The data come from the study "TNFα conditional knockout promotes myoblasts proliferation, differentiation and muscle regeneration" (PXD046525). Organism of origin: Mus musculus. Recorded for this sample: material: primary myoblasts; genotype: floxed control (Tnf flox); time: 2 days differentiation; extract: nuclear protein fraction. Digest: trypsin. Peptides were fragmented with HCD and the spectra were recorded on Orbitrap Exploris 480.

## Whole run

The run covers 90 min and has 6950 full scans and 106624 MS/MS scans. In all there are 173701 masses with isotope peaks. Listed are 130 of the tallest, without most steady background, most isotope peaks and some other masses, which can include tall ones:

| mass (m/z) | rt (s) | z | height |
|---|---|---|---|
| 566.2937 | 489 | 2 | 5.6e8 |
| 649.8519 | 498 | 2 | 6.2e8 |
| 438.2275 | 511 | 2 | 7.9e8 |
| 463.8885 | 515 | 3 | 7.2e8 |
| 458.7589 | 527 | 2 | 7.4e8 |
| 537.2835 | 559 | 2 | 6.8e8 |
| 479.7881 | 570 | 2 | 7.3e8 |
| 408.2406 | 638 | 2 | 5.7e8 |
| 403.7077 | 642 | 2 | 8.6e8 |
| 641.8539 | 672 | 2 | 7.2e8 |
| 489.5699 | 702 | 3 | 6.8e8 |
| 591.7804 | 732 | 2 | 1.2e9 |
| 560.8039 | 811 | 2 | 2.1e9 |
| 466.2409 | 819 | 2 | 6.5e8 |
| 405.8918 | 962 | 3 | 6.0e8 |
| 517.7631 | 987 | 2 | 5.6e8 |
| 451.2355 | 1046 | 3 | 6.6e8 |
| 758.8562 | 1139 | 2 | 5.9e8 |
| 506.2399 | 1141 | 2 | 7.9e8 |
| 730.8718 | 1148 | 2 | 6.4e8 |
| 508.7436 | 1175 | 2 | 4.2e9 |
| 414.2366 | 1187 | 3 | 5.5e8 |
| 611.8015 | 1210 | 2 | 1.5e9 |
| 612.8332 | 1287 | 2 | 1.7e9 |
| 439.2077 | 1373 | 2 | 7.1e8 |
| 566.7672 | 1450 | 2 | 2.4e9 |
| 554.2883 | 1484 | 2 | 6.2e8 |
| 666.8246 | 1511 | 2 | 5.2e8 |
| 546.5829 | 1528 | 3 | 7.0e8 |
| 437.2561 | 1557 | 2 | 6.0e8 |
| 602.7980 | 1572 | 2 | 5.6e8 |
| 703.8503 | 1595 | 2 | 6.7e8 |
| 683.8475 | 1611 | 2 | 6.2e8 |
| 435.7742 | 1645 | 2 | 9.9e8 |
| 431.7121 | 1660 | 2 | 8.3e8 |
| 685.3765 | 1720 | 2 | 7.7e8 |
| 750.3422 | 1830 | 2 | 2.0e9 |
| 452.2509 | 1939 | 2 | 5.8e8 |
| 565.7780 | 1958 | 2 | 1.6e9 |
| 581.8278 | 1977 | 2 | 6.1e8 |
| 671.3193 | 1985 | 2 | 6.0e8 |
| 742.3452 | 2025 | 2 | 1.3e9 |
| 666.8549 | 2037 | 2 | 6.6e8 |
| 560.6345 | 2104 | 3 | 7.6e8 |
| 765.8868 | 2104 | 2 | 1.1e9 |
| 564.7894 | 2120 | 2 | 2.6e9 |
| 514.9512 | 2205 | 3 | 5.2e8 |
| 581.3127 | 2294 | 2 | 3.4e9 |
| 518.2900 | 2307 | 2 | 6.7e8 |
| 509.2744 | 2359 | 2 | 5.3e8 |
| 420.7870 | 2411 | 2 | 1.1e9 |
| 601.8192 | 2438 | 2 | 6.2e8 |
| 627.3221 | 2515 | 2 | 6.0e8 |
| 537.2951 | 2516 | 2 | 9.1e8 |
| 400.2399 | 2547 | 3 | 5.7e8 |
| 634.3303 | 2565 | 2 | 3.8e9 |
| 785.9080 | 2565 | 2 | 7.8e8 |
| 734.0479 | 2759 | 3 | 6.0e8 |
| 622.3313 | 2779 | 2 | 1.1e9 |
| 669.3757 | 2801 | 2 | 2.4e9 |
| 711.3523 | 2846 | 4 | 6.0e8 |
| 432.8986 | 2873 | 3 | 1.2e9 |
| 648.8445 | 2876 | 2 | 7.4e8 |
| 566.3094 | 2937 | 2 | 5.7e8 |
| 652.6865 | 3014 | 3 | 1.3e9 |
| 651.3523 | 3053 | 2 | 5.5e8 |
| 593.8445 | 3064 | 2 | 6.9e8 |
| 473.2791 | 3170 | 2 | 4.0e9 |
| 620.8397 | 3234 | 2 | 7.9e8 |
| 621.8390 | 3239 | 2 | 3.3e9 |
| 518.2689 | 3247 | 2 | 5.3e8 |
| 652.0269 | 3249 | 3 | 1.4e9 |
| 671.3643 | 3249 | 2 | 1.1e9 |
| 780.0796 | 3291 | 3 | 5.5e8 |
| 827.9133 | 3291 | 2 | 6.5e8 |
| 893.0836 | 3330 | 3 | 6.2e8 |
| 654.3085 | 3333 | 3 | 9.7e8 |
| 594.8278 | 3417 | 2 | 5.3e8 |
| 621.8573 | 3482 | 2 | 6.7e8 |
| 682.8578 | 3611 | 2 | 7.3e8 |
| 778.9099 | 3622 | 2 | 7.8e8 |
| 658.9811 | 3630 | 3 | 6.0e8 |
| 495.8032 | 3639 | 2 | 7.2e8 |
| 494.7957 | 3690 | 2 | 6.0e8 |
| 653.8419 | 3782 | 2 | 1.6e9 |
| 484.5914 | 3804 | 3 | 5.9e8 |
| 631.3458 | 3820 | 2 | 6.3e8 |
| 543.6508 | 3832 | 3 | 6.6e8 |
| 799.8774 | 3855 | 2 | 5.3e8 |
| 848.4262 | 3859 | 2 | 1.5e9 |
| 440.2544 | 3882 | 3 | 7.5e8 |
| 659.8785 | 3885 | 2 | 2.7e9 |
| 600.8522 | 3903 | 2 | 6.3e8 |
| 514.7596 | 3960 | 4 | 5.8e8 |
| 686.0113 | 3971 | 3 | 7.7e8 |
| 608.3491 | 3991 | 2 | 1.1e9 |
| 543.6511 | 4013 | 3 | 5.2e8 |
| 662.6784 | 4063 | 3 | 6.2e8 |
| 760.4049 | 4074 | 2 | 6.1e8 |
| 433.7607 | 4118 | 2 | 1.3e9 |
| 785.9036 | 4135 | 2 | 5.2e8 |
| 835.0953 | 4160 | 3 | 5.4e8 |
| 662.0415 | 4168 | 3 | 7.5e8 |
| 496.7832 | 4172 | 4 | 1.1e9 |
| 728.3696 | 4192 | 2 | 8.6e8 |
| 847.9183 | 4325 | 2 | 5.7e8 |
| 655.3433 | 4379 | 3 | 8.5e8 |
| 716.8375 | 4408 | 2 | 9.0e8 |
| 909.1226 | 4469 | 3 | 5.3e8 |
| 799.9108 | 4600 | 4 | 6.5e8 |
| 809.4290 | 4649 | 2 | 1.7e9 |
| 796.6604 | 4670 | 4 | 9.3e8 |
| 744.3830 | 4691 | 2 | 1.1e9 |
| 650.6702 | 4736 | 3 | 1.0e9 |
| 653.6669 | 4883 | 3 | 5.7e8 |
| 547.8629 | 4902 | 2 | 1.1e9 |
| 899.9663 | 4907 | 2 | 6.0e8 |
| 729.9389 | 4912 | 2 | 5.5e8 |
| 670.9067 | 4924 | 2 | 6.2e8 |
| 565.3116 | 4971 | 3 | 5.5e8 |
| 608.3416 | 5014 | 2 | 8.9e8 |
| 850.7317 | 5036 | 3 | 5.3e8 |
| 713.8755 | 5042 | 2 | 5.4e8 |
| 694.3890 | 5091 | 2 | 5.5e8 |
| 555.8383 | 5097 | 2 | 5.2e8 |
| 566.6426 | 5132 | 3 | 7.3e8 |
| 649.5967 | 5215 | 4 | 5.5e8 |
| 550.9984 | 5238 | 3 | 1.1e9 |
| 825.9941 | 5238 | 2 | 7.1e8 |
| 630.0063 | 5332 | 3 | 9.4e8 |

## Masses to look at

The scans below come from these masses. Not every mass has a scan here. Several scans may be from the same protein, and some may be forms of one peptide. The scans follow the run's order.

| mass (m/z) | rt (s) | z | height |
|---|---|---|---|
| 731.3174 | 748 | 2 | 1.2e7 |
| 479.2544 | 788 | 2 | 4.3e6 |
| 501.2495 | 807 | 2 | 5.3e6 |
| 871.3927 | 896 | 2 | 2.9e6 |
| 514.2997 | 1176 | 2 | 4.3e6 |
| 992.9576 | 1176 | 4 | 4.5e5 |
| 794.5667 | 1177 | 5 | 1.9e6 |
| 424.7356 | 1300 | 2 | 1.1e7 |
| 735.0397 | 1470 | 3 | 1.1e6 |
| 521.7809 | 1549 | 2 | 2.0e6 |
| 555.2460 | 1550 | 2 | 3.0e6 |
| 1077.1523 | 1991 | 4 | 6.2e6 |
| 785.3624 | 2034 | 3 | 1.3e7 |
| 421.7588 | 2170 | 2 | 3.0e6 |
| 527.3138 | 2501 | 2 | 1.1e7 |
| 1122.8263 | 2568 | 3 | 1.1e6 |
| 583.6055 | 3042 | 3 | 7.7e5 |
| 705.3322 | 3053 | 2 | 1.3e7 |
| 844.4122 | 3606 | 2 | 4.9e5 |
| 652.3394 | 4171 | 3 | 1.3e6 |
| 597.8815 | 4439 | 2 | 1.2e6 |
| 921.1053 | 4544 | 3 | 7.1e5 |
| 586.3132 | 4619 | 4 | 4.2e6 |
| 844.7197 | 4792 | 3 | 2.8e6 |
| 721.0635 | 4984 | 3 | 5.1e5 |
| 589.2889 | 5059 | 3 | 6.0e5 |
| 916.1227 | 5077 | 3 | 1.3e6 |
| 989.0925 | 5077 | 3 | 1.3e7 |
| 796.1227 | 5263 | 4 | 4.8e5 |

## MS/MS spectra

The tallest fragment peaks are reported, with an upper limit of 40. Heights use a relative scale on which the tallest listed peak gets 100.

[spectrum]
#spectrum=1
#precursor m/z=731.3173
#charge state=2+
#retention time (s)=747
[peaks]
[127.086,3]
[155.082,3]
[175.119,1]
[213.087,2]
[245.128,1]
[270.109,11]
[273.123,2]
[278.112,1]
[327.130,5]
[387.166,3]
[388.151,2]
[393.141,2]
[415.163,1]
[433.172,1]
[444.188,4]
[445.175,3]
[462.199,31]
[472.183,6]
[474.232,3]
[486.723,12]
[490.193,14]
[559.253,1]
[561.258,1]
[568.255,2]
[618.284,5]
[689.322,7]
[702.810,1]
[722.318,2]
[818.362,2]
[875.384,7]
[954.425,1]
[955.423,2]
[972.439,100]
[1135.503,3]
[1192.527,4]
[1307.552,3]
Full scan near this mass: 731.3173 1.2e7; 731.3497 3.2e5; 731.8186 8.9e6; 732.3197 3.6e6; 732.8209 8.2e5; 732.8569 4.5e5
Fragment annotation: 175.119 (y1), 474.232 (y4), 561.258 (y5), 618.284 (y6), 689.322 (y7), 818.362 (y8), 875.384 (y9), 972.439 (y10), 486.723 (y10²⁺), 1135.503 (y11), 568.255 (y11²⁺), 1192.527 (y12), 1307.552 (y13), 702.810 (y14²⁺), 155.082 (b2), 270.109 (b3), 327.130 (b4), 490.193 (b5), 954.425 (y10-H2O), 559.253 (y11-H2O²⁺), 472.183 (b5-H2O), 127.086 (a2), 462.199 (a5), 722.318 (precursor-H2O²⁺), 213.087 (internal PD), 433.172 (internal PDGY)
Putative peptide: GPDGYPGEAGSP(ox)GER
Estimated probability: 0.70
Other possibilities: anything else (prob. 0.30)
Protein: Collagen alpha-2(VI) chain (Col6a2, Q02788), if the peptide is right

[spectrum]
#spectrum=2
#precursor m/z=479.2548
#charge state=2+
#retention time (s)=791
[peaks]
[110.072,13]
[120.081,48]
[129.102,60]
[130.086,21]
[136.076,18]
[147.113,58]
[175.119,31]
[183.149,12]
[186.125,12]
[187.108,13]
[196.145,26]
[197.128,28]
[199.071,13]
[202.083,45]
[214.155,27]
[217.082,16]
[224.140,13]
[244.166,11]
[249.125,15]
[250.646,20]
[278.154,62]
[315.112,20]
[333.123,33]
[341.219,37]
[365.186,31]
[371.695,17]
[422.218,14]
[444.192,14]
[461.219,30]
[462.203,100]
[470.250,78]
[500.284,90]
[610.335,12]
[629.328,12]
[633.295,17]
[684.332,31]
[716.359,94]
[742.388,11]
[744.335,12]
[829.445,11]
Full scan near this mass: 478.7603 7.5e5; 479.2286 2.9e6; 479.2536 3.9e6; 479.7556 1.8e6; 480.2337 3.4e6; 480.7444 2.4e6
Fragment annotation: 175.119 (y1), 500.284 (y4), 250.646 (y4²⁺), 629.328 (y5), 716.359 (y6), 829.445 (y7), 224.140 (b2-H2O), 214.155 (a2), 470.250 (precursor-H2O²⁺)
Putative peptide: QLSEPVER
Estimated probability: 0.99
Other possibilities: none
Protein: La-related protein 4B (Larp4b, Q6A0A2)

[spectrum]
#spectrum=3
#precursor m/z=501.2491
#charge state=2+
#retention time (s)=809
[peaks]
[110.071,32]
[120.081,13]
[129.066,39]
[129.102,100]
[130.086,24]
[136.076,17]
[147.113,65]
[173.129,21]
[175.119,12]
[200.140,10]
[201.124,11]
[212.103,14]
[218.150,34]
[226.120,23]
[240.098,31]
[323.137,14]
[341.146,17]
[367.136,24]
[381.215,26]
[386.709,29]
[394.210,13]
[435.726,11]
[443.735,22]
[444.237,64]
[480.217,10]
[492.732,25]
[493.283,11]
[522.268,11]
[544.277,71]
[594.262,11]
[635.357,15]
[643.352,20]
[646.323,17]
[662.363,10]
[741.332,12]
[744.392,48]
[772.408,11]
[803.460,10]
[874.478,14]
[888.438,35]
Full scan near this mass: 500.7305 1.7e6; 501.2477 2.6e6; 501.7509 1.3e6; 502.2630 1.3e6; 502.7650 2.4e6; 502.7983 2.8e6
Fragment annotation: 147.113 (y1), 522.268 (y4), 635.357 (y5), 772.408 (y6), 386.709 (y6²⁺), 443.735 (y7²⁺), 367.136 (b3), 480.217 (b4), 594.262 (b5), 741.332 (b6), 129.102 (y1-H2O), 130.086 (y1-NH3), 492.732 (precursor-NH3²⁺), 110.071 (Imm-H), 120.081 (Imm-F)
Putative peptide: DNHLNFNK
Estimated probability: 0.90
Other possibilities: EQTVYYAK (prob. 0.05)
The evidence is split between these peptides.
Protein: Intersectin-1 (Itsn1, Q9Z0R4)

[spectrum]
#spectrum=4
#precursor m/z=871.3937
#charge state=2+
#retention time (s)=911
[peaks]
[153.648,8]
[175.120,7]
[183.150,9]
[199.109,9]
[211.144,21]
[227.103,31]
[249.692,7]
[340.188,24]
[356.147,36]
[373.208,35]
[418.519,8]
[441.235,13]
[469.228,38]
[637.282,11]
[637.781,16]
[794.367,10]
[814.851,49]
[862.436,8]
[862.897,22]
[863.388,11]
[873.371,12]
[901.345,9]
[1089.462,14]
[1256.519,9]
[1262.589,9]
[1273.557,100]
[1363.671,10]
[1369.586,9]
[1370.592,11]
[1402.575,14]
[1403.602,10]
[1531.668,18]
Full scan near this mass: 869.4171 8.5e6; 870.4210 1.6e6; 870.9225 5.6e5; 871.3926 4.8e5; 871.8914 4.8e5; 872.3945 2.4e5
Fragment annotation: 373.208 (y3), 1089.462 (y9), 1273.557 (y11), 637.282 (y11²⁺), 1402.575 (y12), 1531.668 (y13), 814.851 (y14²⁺), 211.144 (b2), 340.188 (b3), 469.228 (b4), 1369.586 (b12), 1256.519 (y11-NH3), 183.150 (a2), 441.235 (a4), 199.109 (internal PE-CO), 227.103 (internal PE), 356.147 (internal PEE), 637.781 (y11²⁺ M+1), 1370.592 (b12 M+1)
Putative peptide: LPEEPSSEDEQQPEK
Estimated probability: 0.90
Other possibilities: none
Protein: Intersectin-1 (Itsn1, Q9Z0R4)

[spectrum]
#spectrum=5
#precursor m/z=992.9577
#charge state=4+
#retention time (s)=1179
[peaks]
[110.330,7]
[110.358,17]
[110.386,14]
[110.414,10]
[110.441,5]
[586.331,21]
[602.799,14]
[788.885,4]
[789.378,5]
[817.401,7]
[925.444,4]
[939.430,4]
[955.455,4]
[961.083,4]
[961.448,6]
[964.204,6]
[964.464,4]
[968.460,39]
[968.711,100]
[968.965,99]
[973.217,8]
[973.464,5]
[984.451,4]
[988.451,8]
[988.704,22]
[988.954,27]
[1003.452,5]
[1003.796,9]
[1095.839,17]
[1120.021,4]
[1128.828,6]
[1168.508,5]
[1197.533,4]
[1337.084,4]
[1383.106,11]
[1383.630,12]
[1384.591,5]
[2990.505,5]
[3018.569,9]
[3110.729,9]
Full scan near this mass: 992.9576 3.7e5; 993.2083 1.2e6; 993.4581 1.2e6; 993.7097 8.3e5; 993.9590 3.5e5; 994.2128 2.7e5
Fragment annotation: 586.331 (y5), 961.448 (y8), 602.799 (y10²⁺), 788.885 (y13²⁺), 939.430 (y16²⁺), 1168.508 (y20²⁺), 1337.084 (y23²⁺), 961.083 (y25³⁺), 1383.630 (b12), 817.401 (b14²⁺), 1383.106 (b24²⁺), 1003.452 (b26³⁺), 973.464 (b17-NH3²⁺), 968.460 (precursor-H3PO4⁴⁺), 988.451 (precursor-H2O⁴⁺), 988.704 (precursor-NH3⁴⁺), 968.711 (precursor-H3PO4⁴⁺ M+1), 968.965 (precursor-H3PO4⁴⁺ M+2), 988.954 (precursor-NH3⁴⁺ M+1)
Putative peptide: NRPGLSYHYAHSHLAEEEGEDKEDSRPPT(ph)PVSQR
Estimated probability: 0.85
Other possibilities: anything else (prob. 0.15)
Protein: Zinc finger protein ubi-d4 (Dpf2, Q61103)

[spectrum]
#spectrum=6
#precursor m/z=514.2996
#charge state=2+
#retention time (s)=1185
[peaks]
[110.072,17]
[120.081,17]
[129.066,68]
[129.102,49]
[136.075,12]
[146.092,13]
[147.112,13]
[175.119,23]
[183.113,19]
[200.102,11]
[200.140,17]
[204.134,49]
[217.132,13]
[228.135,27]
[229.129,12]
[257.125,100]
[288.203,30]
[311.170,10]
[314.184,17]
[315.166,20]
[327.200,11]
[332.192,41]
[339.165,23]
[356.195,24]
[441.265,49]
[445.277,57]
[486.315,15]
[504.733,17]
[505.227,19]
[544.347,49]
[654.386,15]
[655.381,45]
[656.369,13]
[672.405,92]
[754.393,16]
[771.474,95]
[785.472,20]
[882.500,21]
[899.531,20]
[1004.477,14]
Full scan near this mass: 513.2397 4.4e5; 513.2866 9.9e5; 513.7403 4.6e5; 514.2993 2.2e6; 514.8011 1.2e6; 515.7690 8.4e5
Fragment annotation: 147.112 (y1), 204.134 (y2), 332.192 (y3), 445.277 (y4), 544.347 (y5), 672.405 (y6), 771.474 (y7), 899.531 (y8), 129.066 (b2), 257.125 (b3), 356.195 (b4), 129.102 (y1-H2O), 314.184 (y3-H2O), 315.166 (y3-NH3), 655.381 (y6-NH3), 882.500 (y8-NH3), 339.165 (b4-NH3), 229.129 (a3), 200.102 (internal AQ), 200.140 (internal QV-CO), 228.135 (internal QV)
Putative peptide: GAQVQVLQGK
Estimated probability: 0.99
Other possibilities: none
Protein: Supervillin (Svil, Q8K4L3)

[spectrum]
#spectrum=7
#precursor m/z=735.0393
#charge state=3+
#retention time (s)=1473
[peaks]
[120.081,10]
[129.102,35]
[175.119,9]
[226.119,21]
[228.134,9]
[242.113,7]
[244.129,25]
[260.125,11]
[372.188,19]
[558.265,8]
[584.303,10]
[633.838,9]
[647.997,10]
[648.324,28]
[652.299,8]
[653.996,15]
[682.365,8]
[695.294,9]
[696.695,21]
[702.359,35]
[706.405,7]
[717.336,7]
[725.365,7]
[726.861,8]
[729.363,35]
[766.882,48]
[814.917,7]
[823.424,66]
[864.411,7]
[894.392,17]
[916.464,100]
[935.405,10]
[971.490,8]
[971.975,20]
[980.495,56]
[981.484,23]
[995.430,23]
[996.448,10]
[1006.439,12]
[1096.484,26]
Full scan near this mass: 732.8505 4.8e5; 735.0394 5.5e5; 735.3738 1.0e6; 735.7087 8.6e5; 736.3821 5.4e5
Fragment annotation: 175.119 (y1), 584.303 (y9²⁺), 633.838 (y10²⁺), 702.359 (y11²⁺), 766.882 (y12²⁺), 823.424 (y13²⁺), 916.464 (y14²⁺), 980.495 (y15²⁺), 653.996 (y15³⁺), 696.695 (y16³⁺), 244.129 (b2), 372.188 (b3), 558.265 (b4), 814.917 (y13-NH3²⁺), 971.490 (y15-H2O²⁺), 971.975 (y15-NH3²⁺), 226.119 (b2-H2O), 729.363 (precursor-NH3³⁺), 228.134 (internal VQ)
Putative peptide: DKQWLEHVQQEEQPRPR
Estimated probability: 0.99
Other possibilities: none
Protein: Intersectin-1 (Itsn1, Q9Z0R4)

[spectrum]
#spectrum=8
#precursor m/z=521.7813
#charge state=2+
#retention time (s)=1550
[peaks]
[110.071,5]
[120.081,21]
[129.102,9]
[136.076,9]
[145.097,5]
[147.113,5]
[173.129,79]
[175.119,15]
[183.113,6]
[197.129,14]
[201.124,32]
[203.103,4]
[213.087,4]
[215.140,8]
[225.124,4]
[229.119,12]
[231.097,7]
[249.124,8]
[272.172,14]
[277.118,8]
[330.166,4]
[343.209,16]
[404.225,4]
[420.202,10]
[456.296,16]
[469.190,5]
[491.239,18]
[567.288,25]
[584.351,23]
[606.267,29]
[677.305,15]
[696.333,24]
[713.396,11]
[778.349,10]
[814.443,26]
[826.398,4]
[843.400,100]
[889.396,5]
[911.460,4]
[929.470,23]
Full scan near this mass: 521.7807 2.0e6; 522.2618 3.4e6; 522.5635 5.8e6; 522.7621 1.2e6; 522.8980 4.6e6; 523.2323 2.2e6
Fragment annotation: 175.119 (y1), 272.172 (y2), 343.209 (y3), 456.296 (y4), 584.351 (y5), 713.396 (y6), 814.443 (y7), 929.470 (y8), 229.119 (b2), 330.166 (b3), 911.460 (y8-H2O), 201.124 (a2)
Putative peptide: LDTEQLAPR
Estimated probability: 0.99
Other possibilities: none
Protein: Serine/threonine-protein kinase tousled-like 2 (Tlk2, O55047)
Looks chimeric with: ELEDATETADAMNR (3+, m/z 522.56): 420.202 (y3), 491.239 (y4), 606.267 (y5), 677.305 (y6), 778.349 (y7)

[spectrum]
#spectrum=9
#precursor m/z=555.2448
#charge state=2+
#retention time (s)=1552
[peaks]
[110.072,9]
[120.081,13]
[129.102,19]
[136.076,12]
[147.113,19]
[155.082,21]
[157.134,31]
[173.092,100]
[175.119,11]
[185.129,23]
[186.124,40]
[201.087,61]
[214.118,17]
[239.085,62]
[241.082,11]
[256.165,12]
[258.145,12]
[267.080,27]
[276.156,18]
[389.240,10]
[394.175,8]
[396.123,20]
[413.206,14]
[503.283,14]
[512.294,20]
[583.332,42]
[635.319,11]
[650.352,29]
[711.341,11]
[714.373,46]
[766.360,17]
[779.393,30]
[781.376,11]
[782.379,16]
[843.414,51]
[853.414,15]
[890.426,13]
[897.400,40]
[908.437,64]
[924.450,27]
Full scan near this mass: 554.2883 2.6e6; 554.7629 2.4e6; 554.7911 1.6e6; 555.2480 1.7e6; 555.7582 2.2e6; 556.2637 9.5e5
Fragment annotation: 175.119 (y1), 512.294 (y4), 583.332 (y5), 714.373 (y6), 843.414 (y7), 267.080 (b2), 396.123 (b3), 413.206 (y7-H2O²⁺), 239.085 (a2), 110.072 (Imm-H), 136.076 (Imm-Y)
Putative peptide: CYEMASHLR
Estimated probability: 0.90
Other possibilities: none
Protein: Profilin-1 (Pfn1, P62962)

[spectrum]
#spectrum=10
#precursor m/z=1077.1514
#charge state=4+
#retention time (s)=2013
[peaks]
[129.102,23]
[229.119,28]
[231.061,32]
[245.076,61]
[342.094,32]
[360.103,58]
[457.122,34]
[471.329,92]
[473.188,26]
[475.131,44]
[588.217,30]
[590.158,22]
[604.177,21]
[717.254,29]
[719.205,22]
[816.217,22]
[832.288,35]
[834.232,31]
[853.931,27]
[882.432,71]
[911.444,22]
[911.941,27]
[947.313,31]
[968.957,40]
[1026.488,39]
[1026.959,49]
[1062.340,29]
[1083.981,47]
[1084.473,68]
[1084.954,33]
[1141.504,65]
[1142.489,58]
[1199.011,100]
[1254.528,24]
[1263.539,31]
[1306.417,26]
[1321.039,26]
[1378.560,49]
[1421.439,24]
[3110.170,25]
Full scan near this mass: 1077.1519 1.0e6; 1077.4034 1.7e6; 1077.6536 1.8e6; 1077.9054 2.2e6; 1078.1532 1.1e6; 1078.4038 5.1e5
Fragment annotation: 471.329 (y4), 853.931 (y14²⁺), 911.444 (y15²⁺), 968.957 (y16²⁺), 1083.981 (y18²⁺), 1141.504 (y19²⁺), 1199.011 (y20²⁺), 1263.539 (y21²⁺), 1321.039 (y22²⁺), 1378.560 (y23²⁺), 229.119 (b2), 473.188 (b4), 588.217 (b5), 717.254 (b6), 832.288 (b7), 947.313 (b8), 1062.340 (b9), 1306.417 (b11), 1421.439 (b12), 129.102 (y1-H2O), 1254.528 (y21-H2O²⁺), 231.061 (internal DD), 245.076 (internal DE), 342.094 (internal DED-H2O), 360.103 (internal DED), 475.131 (internal DEDD), 911.941 (y15²⁺ M+1), 1084.473 (y18²⁺ M+1)
Putative peptide: LDEDDEDDDEDDEDDEDDDDDDFDEEETEEKVPVKK
Estimated probability: 0.99
Other possibilities: none
Protein: Nucleophosmin (Npm1, Q61937)

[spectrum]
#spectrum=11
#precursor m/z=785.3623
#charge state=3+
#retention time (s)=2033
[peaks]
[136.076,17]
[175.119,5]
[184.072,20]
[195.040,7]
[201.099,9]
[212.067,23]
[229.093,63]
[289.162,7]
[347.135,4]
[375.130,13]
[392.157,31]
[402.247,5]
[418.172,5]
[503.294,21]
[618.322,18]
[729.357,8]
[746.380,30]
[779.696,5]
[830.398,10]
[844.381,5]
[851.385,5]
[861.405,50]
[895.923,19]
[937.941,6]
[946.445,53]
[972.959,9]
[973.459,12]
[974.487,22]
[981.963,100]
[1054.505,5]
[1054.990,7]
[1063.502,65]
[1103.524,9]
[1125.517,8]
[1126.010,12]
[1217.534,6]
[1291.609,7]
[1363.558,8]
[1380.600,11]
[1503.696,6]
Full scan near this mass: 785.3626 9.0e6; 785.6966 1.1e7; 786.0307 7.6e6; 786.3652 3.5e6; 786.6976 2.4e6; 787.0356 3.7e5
Fragment annotation: 175.119 (y1), 289.162 (y2), 402.247 (y3), 503.294 (y4), 618.322 (y5), 746.380 (y6), 861.405 (y7), 974.487 (y8), 1103.524 (y9), 1291.609 (y11), 1503.696 (y13), 830.398 (y14²⁺), 895.923 (y15²⁺), 946.445 (y16²⁺), 981.963 (y17²⁺), 1063.502 (y18²⁺), 229.093 (b2), 392.157 (b3), 851.385 (b7), 1380.600 (b12), 729.357 (y6-NH3), 844.381 (y7-NH3), 937.941 (y16-NH3²⁺), 972.959 (y17-H2O²⁺), 973.459 (y17-NH3²⁺), 1054.990 (y18-NH3²⁺), 212.067 (b2-NH3), 375.130 (b3-NH3), 1363.558 (b12-NH3), 201.099 (a2), 779.696 (precursor-NH3³⁺), 136.076 (Imm-Y)
Putative peptide: NNYATMRPDSTEIDQDTINR
Estimated probability: 0.99
Other possibilities: none
Protein: Collagen alpha-2(VI) chain (Col6a2, Q02788)

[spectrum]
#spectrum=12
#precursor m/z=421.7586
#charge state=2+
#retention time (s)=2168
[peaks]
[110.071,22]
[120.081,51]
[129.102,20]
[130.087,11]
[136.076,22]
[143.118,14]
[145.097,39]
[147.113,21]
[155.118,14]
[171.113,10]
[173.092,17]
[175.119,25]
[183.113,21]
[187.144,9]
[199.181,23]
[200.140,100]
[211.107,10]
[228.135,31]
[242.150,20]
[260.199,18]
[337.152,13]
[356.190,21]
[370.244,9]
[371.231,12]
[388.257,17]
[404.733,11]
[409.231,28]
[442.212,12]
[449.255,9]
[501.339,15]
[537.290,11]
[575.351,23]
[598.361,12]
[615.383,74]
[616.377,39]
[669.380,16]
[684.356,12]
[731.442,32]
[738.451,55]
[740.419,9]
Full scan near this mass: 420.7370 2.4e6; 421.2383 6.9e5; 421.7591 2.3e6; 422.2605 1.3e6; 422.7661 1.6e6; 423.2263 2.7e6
Fragment annotation: 147.113 (y1), 260.199 (y2), 388.257 (y3), 501.339 (y4), 615.383 (y5), 228.135 (b2), 129.102 (y1-H2O), 130.087 (y1-NH3), 370.244 (y3-H2O), 371.231 (y3-NH3), 598.361 (y5-NH3), 211.107 (b2-NH3), 200.140 (a2)
Putative peptide: NLNIQLK
Estimated probability: 0.99
Other possibilities: none
Protein: GPI-anchor transamidase component PIGT (Pigt, Q8BXQ2)

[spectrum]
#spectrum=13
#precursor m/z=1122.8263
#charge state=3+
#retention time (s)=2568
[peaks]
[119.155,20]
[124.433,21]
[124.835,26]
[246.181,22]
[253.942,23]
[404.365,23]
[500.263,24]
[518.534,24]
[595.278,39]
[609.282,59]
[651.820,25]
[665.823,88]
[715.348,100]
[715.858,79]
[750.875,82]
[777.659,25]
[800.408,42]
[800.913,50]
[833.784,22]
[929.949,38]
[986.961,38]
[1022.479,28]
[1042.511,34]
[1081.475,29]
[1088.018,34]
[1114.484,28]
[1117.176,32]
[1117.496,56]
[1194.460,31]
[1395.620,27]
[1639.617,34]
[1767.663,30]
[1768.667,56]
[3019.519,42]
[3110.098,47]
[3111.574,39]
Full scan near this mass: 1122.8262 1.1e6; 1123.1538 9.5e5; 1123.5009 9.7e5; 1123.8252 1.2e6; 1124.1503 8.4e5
Fragment annotation: 246.181 (y2), 1194.460 (y10), 1767.663 (y15), 609.282 (b12²⁺), 665.823 (b13²⁺), 715.348 (b14²⁺), 750.875 (b15²⁺), 800.408 (b16²⁺), 986.961 (b19²⁺), 1022.479 (b20²⁺), 800.913 (b16²⁺ M+1), 1768.667 (y15 M+1)
Putative peptide: C(cam)GSGPVHISGQHLVAVEEDAESEDEDEEDVK
Estimated probability: 0.90
Other possibilities: none
Protein: Nucleophosmin (Npm1, Q61937)

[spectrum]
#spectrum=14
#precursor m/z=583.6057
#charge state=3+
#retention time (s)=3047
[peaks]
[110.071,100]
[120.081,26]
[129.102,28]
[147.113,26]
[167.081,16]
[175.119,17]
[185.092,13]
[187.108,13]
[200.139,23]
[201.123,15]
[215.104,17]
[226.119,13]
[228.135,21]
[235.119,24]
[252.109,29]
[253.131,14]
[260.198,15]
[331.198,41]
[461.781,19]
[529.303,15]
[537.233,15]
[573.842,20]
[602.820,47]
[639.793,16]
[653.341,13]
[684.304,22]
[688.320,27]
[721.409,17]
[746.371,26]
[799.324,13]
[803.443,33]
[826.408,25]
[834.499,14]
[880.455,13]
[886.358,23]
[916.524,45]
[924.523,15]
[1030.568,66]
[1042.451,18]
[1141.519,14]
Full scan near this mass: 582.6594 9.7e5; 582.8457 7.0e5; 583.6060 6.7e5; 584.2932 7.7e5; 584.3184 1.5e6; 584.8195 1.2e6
Fragment annotation: 147.113 (y1), 537.233 (y4), 684.304 (y5), 799.324 (y6), 886.358 (y7), 1042.451 (y9), 1141.519 (y10), 639.793 (y11²⁺), 688.320 (y12²⁺), 129.102 (y1-H2O), 746.371 (b7-H2O), 110.071 (Imm-H), 120.081 (Imm-F)
Putative peptide: EMLPHVGVSDFC(cam)ETK
Estimated probability: 0.99
Other possibilities: none
Protein: DNA-directed RNA polymerase II subunit RPB2 (Polr2b, Q8CFI7)

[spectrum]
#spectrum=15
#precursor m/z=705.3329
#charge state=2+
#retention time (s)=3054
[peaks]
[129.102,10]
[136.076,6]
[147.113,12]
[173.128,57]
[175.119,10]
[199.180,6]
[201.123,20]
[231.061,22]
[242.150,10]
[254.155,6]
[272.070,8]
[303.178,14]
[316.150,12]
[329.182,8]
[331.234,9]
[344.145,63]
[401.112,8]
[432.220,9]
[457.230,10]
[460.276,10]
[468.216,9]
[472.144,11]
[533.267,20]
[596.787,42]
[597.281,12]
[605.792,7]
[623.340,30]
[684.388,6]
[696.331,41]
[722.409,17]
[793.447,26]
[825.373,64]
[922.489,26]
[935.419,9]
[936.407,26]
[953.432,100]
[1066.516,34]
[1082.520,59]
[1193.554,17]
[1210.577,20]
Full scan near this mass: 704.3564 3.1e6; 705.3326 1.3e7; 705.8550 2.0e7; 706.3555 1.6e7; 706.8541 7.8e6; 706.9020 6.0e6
Fragment annotation: 175.119 (y1), 303.178 (y2), 432.220 (y3), 533.267 (y4), 696.331 (y5), 825.373 (y6), 953.432 (y7), 1066.516 (y8), 231.061 (b2), 344.145 (b3), 457.230 (b4), 935.419 (y7-H2O), 936.407 (y7-NH3), 468.216 (y7-H2O²⁺), 316.150 (a3), 242.150 (internal LQ), 136.076 (Imm-Y)
Putative peptide: DDLLQEYTEQR
Estimated probability: 0.99
Other possibilities: none
Protein: Supervillin (Svil, Q8K4L3)

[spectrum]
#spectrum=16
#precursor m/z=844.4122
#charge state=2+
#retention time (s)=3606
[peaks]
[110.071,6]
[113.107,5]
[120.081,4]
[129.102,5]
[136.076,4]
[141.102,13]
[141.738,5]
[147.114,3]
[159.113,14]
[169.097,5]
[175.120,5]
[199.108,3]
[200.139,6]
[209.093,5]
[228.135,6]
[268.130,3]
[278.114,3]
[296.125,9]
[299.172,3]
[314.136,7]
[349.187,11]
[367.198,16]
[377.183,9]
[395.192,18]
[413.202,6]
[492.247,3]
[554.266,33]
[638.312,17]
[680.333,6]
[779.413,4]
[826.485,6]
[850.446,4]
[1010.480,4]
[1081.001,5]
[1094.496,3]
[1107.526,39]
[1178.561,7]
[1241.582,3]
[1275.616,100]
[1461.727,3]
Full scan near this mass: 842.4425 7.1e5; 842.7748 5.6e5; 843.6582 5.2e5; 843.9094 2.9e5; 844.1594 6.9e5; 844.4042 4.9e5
Fragment annotation: 175.120 (y1), 680.333 (y6), 779.413 (y7), 850.446 (y8), 1010.480 (y9), 1107.526 (y10), 554.266 (y10²⁺), 1178.561 (y11), 1275.616 (y12), 638.312 (y12²⁺), 1461.727 (y14), 314.136 (b3), 413.202 (b4), 209.093 (b2-H2O), 296.125 (b3-H2O), 395.192 (b4-H2O), 492.247 (b5-H2O), 199.108 (a2), 141.102 (internal PA-CO), 169.097 (internal PA), 377.183 (internal SAAF), 120.081 (Imm-F)
Putative peptide: EPSVPAPC(cam)AVSAAFER
Estimated probability: 0.99
Other possibilities: none
Protein: La-related protein 4B (Larp4b, Q6A0A2)

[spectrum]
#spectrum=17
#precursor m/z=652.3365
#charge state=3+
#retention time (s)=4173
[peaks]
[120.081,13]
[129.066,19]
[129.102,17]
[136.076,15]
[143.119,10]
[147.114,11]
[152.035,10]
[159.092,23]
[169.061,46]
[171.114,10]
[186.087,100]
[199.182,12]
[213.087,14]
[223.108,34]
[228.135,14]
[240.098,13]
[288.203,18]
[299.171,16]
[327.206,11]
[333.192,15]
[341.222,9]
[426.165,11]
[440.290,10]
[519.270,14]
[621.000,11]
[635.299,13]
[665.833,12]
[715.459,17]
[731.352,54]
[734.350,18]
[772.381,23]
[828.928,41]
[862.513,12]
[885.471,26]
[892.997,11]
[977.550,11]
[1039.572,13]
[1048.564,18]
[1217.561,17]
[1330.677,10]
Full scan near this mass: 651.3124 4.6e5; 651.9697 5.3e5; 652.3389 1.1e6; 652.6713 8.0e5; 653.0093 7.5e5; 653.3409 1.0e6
Fragment annotation: 147.114 (y1), 333.192 (y2), 519.270 (y3), 731.352 (y5), 1217.561 (y9), 665.833 (y10²⁺), 772.381 (y12²⁺), 828.928 (y13²⁺), 885.471 (y14²⁺), 186.087 (b2), 299.171 (b3), 129.102 (y1-H2O), 169.061 (b2-NH3), 213.087 (internal DP), 228.135 (internal IN), 341.222 (internal IIN), 440.290 (internal IINV), 159.092 (Imm-W)
Putative peptide: GQIINVLNKEDPDWWK
Estimated probability: 0.90
Other possibilities: none
Protein: Intersectin-1 (Itsn1, Q9Z0R4)

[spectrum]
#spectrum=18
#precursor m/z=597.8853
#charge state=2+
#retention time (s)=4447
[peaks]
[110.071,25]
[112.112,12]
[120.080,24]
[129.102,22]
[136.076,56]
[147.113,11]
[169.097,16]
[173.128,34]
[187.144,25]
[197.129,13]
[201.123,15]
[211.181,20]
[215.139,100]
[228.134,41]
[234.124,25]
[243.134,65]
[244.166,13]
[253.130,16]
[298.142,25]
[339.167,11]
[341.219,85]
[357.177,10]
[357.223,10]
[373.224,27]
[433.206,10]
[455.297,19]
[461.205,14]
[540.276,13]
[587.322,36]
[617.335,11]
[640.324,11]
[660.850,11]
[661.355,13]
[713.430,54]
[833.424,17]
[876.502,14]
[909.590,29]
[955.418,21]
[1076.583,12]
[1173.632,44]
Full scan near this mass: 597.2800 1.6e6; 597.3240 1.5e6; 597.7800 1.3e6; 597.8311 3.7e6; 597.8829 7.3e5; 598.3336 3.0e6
Fragment annotation: 909.590 (y8), 455.297 (y8²⁺), 215.139 (b2), 197.129 (b2-H2O), 187.144 (a2)
Putative peptide: TLAPGQLILIR
Estimated probability: 0.30
Other possibilities: VTKPKTPAKPK (prob. 0.05); anything else (prob. 0.65)
The evidence is split between these peptides.
Protein: Intersectin-1 (Itsn1, Q9Z0R4), if the peptide is right

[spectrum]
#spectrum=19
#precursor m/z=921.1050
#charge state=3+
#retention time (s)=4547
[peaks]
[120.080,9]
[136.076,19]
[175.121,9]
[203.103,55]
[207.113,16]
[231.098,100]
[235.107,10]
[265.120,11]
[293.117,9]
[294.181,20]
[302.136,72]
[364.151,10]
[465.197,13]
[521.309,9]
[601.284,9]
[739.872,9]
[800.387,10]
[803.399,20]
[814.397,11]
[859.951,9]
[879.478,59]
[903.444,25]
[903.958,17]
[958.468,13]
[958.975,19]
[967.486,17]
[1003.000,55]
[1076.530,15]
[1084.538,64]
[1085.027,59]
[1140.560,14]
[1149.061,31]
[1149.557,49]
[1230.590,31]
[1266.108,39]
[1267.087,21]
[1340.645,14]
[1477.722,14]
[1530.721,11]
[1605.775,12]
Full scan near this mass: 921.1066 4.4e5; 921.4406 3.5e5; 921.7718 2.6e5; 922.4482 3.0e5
Fragment annotation: 294.181 (y2), 521.309 (y4), 879.478 (y7), 1340.645 (y11), 1477.722 (y12), 1605.775 (y14), 803.399 (y14²⁺), 859.951 (y15²⁺), 903.444 (y16²⁺), 967.486 (y17²⁺), 1003.000 (y18²⁺), 1084.538 (y19²⁺), 1149.061 (y20²⁺), 1230.590 (y21²⁺), 1266.108 (y22²⁺), 231.098 (b2), 302.136 (b3), 465.197 (b4), 958.468 (y17-H2O²⁺), 958.975 (y17-NH3²⁺), 1140.560 (y20-NH3²⁺), 203.103 (a2), 207.113 (internal AY-CO), 235.107 (internal AY), 364.151 (internal EAY), 120.080 (Imm-F), 136.076 (Imm-Y), 1149.557 (y20²⁺ M+1)
Putative peptide: TEAYEYAQSLGAHTC(cam)SLPNFQVFK
Estimated probability: 0.99
Other possibilities: none
Protein: Protein transport protein Sec16A (Sec16a, E9QAT4)

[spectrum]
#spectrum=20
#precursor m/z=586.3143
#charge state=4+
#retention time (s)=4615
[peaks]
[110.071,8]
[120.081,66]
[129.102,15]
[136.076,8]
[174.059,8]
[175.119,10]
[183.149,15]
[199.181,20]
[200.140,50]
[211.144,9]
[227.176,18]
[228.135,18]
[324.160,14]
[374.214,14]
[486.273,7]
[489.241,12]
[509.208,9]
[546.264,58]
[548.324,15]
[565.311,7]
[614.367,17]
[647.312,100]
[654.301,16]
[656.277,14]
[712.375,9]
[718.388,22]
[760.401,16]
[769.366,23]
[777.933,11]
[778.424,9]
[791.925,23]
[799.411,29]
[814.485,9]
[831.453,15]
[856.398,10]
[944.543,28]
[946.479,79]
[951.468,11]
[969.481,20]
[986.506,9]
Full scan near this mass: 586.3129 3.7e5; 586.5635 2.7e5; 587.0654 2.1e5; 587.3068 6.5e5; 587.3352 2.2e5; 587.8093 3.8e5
Fragment annotation: 175.119 (y1), 374.214 (y3), 489.241 (y4), 546.264 (y5), 647.312 (y6), 324.160 (y6²⁺), 760.401 (y7), 509.208 (b4), 656.277 (b5), 769.366 (b6), 856.398 (b7), 969.481 (b8), 718.388 (b13²⁺), 791.925 (b14²⁺), 946.479 (y9-H2O), 778.424 (y15-H2O²⁺), 951.468 (b8-H2O), 183.149 (internal PI-CO), 211.144 (internal PI), 486.273 (internal PIAGF), 110.071 (Imm-H), 120.081 (Imm-F)
Putative peptide: HDQQFLSLKPIAGFITGDQAR
Estimated probability: 0.99
Other possibilities: none
Protein: Intersectin-1 (Itsn1, Q9Z0R4)

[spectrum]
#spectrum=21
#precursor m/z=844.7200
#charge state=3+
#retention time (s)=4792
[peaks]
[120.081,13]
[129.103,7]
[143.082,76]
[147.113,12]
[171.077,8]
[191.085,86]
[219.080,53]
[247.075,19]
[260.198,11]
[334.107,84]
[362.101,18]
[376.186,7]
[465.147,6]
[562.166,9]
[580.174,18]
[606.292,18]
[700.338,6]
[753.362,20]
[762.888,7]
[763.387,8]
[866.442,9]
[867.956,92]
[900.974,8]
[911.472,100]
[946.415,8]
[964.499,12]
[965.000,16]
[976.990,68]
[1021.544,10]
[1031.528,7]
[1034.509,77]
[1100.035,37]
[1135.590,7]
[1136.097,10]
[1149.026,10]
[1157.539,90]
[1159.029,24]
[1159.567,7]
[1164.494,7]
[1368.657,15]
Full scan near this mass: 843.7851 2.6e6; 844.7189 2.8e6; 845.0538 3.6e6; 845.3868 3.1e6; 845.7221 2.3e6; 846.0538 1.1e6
Fragment annotation: 147.113 (y1), 260.198 (y2), 606.292 (y5), 753.362 (y6), 866.442 (y7), 1368.657 (y11), 762.888 (y12²⁺), 867.956 (y14²⁺), 911.472 (y15²⁺), 976.990 (y16²⁺), 1034.509 (y17²⁺), 1100.035 (y18²⁺), 1157.539 (y19²⁺), 219.080 (b2), 334.107 (b3), 465.147 (b4), 580.174 (b5), 1164.494 (b10), 129.103 (y1-H2O), 1149.026 (y19-NH3²⁺), 562.166 (b5-H2O), 191.085 (a2), 247.075 (internal MD), 362.101 (internal DMD), 120.081 (Imm-F), 763.387 (y12²⁺ M+1)
Putative peptide: SMDMDMSPLRPQNYLFGC(cam)ELK
Estimated probability: 0.99
Other possibilities: none
Protein: Nucleophosmin (Npm1, Q61937)

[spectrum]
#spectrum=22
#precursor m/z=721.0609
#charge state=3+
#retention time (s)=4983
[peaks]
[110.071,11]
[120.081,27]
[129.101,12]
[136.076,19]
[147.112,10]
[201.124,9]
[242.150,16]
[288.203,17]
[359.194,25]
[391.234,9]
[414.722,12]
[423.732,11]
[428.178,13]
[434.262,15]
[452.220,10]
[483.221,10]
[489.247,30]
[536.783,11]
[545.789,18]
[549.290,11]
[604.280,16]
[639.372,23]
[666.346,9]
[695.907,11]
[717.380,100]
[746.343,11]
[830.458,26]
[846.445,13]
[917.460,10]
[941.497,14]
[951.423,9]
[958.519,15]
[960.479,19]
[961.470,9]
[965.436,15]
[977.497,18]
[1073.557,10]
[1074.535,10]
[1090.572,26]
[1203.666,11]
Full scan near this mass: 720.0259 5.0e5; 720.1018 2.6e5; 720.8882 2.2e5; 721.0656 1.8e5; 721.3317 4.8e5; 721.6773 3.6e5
Fragment annotation: 147.112 (y1), 434.262 (y4), 549.290 (y5), 717.380 (y7), 359.194 (y7²⁺), 830.458 (y8), 958.519 (y9), 846.445 (b7), 423.732 (b7²⁺), 977.497 (b8), 489.247 (b8²⁺), 1090.572 (b9), 545.789 (b9²⁺), 1203.666 (b10), 129.101 (y1-H2O), 941.497 (y9-NH3), 414.722 (b7-H2O²⁺), 960.479 (b8-NH3), 1073.557 (b9-NH3), 536.783 (b9-H2O²⁺), 201.124 (internal VT), 242.150 (internal IQ), 110.071 (Imm-H)
Putative peptide: QQPHLLEMLIQLPAN(deam)SVTK
Estimated probability: 0.98
Other possibilities: none
Protein: GPI-anchor transamidase component PIGT (Pigt, Q8BXQ2)

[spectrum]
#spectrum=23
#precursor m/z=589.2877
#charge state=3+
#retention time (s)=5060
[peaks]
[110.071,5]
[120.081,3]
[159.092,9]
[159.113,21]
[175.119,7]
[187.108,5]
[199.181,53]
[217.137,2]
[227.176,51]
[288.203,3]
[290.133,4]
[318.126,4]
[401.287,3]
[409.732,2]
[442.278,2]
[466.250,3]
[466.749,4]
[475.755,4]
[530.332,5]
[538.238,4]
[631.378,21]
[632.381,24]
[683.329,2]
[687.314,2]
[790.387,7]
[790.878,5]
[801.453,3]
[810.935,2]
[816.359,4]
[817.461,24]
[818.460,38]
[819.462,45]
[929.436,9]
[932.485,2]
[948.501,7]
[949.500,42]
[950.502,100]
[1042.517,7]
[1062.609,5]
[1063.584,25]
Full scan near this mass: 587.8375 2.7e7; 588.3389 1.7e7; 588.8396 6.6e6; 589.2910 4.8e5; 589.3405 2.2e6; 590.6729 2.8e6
Fragment annotation: 175.119 (y1), 687.314 (y5), 816.359 (y6), 929.436 (y7), 1042.517 (y8), 683.329 (y10²⁺), 790.387 (y12²⁺), 187.108 (b2), 950.502 (b8), 475.755 (b8²⁺), 932.485 (b8-H2O), 466.749 (b8-H2O²⁺), 159.113 (a2), 538.238 (internal DVWH), 110.071 (Imm-H), 120.081 (Imm-F), 159.092 (Imm-W)
Putative peptide: SVDVWHILEFDYSR
Estimated probability: 0.98
Other possibilities: none
Protein: Supervillin (Svil, Q8K4L3)

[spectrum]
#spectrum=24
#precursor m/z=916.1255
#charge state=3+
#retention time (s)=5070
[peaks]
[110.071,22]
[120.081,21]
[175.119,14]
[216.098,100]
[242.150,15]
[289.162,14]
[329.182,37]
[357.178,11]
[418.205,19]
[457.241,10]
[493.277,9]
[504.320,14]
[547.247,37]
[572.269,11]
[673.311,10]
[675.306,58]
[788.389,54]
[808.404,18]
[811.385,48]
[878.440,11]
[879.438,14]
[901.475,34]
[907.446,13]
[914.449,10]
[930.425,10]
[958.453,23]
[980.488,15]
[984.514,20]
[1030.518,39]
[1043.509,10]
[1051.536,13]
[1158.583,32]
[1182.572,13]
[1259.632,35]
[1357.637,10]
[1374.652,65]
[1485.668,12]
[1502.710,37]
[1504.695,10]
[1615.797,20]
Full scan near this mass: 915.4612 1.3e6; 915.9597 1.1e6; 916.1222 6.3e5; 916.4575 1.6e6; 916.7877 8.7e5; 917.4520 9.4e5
Fragment annotation: 175.119 (y1), 811.385 (y6), 958.453 (y7), 984.514 (b9), 1051.536 (b19-H2O²⁺), 110.071 (Imm-H), 120.081 (Imm-F)
Putative peptide: SYLIHAGLEPLTFTNMFPSWEHR
Estimated probability: 0.60
Other possibilities: anything else (prob. 0.40)
Protein: Supervillin (Svil, Q8K4L3), if the peptide is right

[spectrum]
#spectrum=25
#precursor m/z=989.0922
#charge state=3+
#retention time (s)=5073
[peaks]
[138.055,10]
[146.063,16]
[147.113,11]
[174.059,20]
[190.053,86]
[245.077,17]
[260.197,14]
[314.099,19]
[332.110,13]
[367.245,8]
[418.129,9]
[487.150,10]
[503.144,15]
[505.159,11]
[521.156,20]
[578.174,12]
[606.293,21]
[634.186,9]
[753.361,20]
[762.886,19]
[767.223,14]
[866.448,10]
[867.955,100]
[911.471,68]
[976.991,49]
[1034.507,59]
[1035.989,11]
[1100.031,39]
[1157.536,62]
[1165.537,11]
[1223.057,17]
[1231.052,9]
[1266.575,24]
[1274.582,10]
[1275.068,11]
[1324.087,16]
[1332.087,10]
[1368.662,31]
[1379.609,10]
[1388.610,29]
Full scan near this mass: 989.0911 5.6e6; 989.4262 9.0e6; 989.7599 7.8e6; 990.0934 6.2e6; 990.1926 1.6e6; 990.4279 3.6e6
Compared with scan 21, the neutral mass is about 433.12 Da heavier. Recurring here: that scan's y11, y12²⁺, y14²⁺, y15²⁺, y16²⁺, y17²⁺, y18²⁺ and y19²⁺. Shifted by that mass: scan 21's b3 to 767.223 (b6 here).
Fragment annotation: 147.113 (y1), 260.197 (y2), 606.293 (y5), 753.361 (y6), 866.448 (y7), 1368.662 (y11), 762.886 (y12²⁺), 867.955 (y14²⁺), 911.471 (y15²⁺), 976.991 (y16²⁺), 1034.507 (y17²⁺), 1100.031 (y18²⁺), 1157.536 (y19²⁺), 1223.057 (y20²⁺), 1266.575 (y21²⁺), 1324.087 (y22²⁺), 1388.610 (y23²⁺), 190.053 (b1), 521.156 (b4), 767.223 (b6), 1379.609 (y23-H2O²⁺), 503.144 (b4-H2O), 634.186 (b5-H2O), 245.077 (internal ED), 314.099 (internal EDS-H2O), 332.110 (internal EDS), 367.245 (internal PLR)
Putative peptide: (ac)-M(ox)EDSMDMDMSPLRPQNYLFGC(cam)ELK
Estimated probability: 0.95
Other possibilities: none
Protein: Nucleophosmin (Npm1, Q61937)

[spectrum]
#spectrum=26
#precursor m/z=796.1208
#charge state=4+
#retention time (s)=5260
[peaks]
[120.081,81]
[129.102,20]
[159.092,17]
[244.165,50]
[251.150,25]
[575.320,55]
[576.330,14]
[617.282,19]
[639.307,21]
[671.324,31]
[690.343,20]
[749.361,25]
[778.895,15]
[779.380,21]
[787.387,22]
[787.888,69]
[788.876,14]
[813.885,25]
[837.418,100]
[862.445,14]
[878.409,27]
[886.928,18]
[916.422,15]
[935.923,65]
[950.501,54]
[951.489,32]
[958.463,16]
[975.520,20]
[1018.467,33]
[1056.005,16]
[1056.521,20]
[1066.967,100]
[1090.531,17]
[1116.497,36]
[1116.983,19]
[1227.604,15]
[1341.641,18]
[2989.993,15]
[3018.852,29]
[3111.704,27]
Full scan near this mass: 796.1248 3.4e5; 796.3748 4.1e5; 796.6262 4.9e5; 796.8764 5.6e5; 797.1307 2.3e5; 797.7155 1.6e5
Fragment annotation: 244.165 (y2), 575.320 (y5), 690.343 (y6), 837.418 (y7), 950.501 (y8), 639.307 (b6), 749.361 (b13²⁺), 813.885 (b14²⁺), 878.409 (b15²⁺), 935.923 (b16²⁺), 1066.967 (b18²⁺), 1116.497 (b19²⁺), 129.102 (y1-H2O), 886.928 (b16-H3PO4²⁺), 617.282 (internal PRS(ph)PV), 120.081 (Imm-F)
Putative peptide: SVDHSIPRS(ph)PVELEEDFDVIFDPYAPK
Estimated probability: 0.75
Other possibilities: anything else (prob. 0.25)
Protein: Supervillin (Svil, Q8K4L3), if the peptide is right

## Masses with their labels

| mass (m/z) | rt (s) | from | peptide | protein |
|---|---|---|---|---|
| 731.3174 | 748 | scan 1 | GPDGYPGEAGSP(ox)GER (uncertain) | Col6a2, if the peptide is right |
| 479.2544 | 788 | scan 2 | QLSEPVER | Larp4b |
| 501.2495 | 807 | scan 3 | DNHLNFNK | Itsn1 |
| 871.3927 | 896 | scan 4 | LPEEPSSEDEQQPEK | Itsn1 |
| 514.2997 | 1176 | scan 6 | GAQVQVLQGK | Svil |
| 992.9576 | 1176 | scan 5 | NRPGLSYHYAHSHLAEEEGEDKEDSRPPT(ph)PVSQR | Dpf2 |
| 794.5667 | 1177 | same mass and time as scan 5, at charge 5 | NRPGLSYHYAHSHLAEEEGEDKEDSRPPT(ph)PVSQR | Dpf2 |
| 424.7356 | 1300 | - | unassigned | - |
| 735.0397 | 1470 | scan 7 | DKQWLEHVQQEEQPRPR | Itsn1 |
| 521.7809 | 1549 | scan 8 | LDTEQLAPR | Tlk2 |
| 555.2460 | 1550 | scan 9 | CYEMASHLR | Pfn1 |
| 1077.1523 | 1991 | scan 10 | LDEDDEDDDEDDEDDEDDDDDDFDEEETEEKVPVKK | Npm1 |
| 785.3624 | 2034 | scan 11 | NNYATMRPDSTEIDQDTINR | Col6a2 |
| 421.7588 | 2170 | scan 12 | NLNIQLK | Pigt |
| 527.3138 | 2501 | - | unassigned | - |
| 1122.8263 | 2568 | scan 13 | C(cam)GSGPVHISGQHLVAVEEDAESEDEDEEDVK | Npm1 |
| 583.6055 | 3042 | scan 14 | EMLPHVGVSDFC(cam)ETK | Polr2b |
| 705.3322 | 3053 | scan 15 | DDLLQEYTEQR | Svil |
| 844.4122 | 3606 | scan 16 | EPSVPAPC(cam)AVSAAFER | Larp4b |
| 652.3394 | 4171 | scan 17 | GQIINVLNKEDPDWWK | Itsn1 |
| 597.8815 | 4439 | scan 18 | TLAPGQLILIR (only a guess) | Itsn1, if the peptide is right |
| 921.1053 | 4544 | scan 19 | TEAYEYAQSLGAHTC(cam)SLPNFQVFK | Sec16a |
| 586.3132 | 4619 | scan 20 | HDQQFLSLKPIAGFITGDQAR | Itsn1 |
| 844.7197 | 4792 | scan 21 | SMDMDMSPLRPQNYLFGC(cam)ELK | Npm1 |
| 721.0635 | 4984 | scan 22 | QQPHLLEMLIQLPAN(deam)SVTK | Pigt |
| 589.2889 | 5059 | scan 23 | SVDVWHILEFDYSR | Svil |
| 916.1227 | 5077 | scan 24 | SYLIHAGLEPLTFTNMFPSWEHR (uncertain) | Svil, if the peptide is right |
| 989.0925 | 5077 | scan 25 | (ac)-M(ox)EDSMDMDMSPLRPQNYLFGC(cam)ELK | Npm1 |
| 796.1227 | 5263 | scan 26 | SVDHSIPRS(ph)PVELEEDFDVIFDPYAPK (uncertain) | Svil, if the peptide is right |

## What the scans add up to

- Scans 2 and 16: 2 peptides of La-related protein 4B (Larp4b, Q6A0A2). These scans cover residues 585-600 and 688-695 of its 741 residues.
- Scans 3, 4, 7, 17 and 20: 5 peptides of Intersectin-1 (Itsn1, Q9Z0R4). These scans cover residues 25-45, 329-343, 656-672, 922-929 and 1172-1187 of its 1714 residues. Scan 18 may belong here too.
- Scans 6, 15 and 23: 3 peptides of Supervillin (Svil, Q8K4L3). These scans cover residues 1328-1338, 1709-1722 and 1797-1806 of its 2170 residues. Scans 24 and 26 may belong here too.
- Scans 10, 13, 21 and 25: 4 peptides of Nucleophosmin (Npm1, Q61937). These scans cover residues 1-24, 104-134 and 158-193 of its 292 residues.
- Scans 12 and 22: 2 peptides of GPI-anchor transamidase component PIGT (Pigt, Q8BXQ2). These scans cover residues 335-341 and 427-445 of its 582 residues.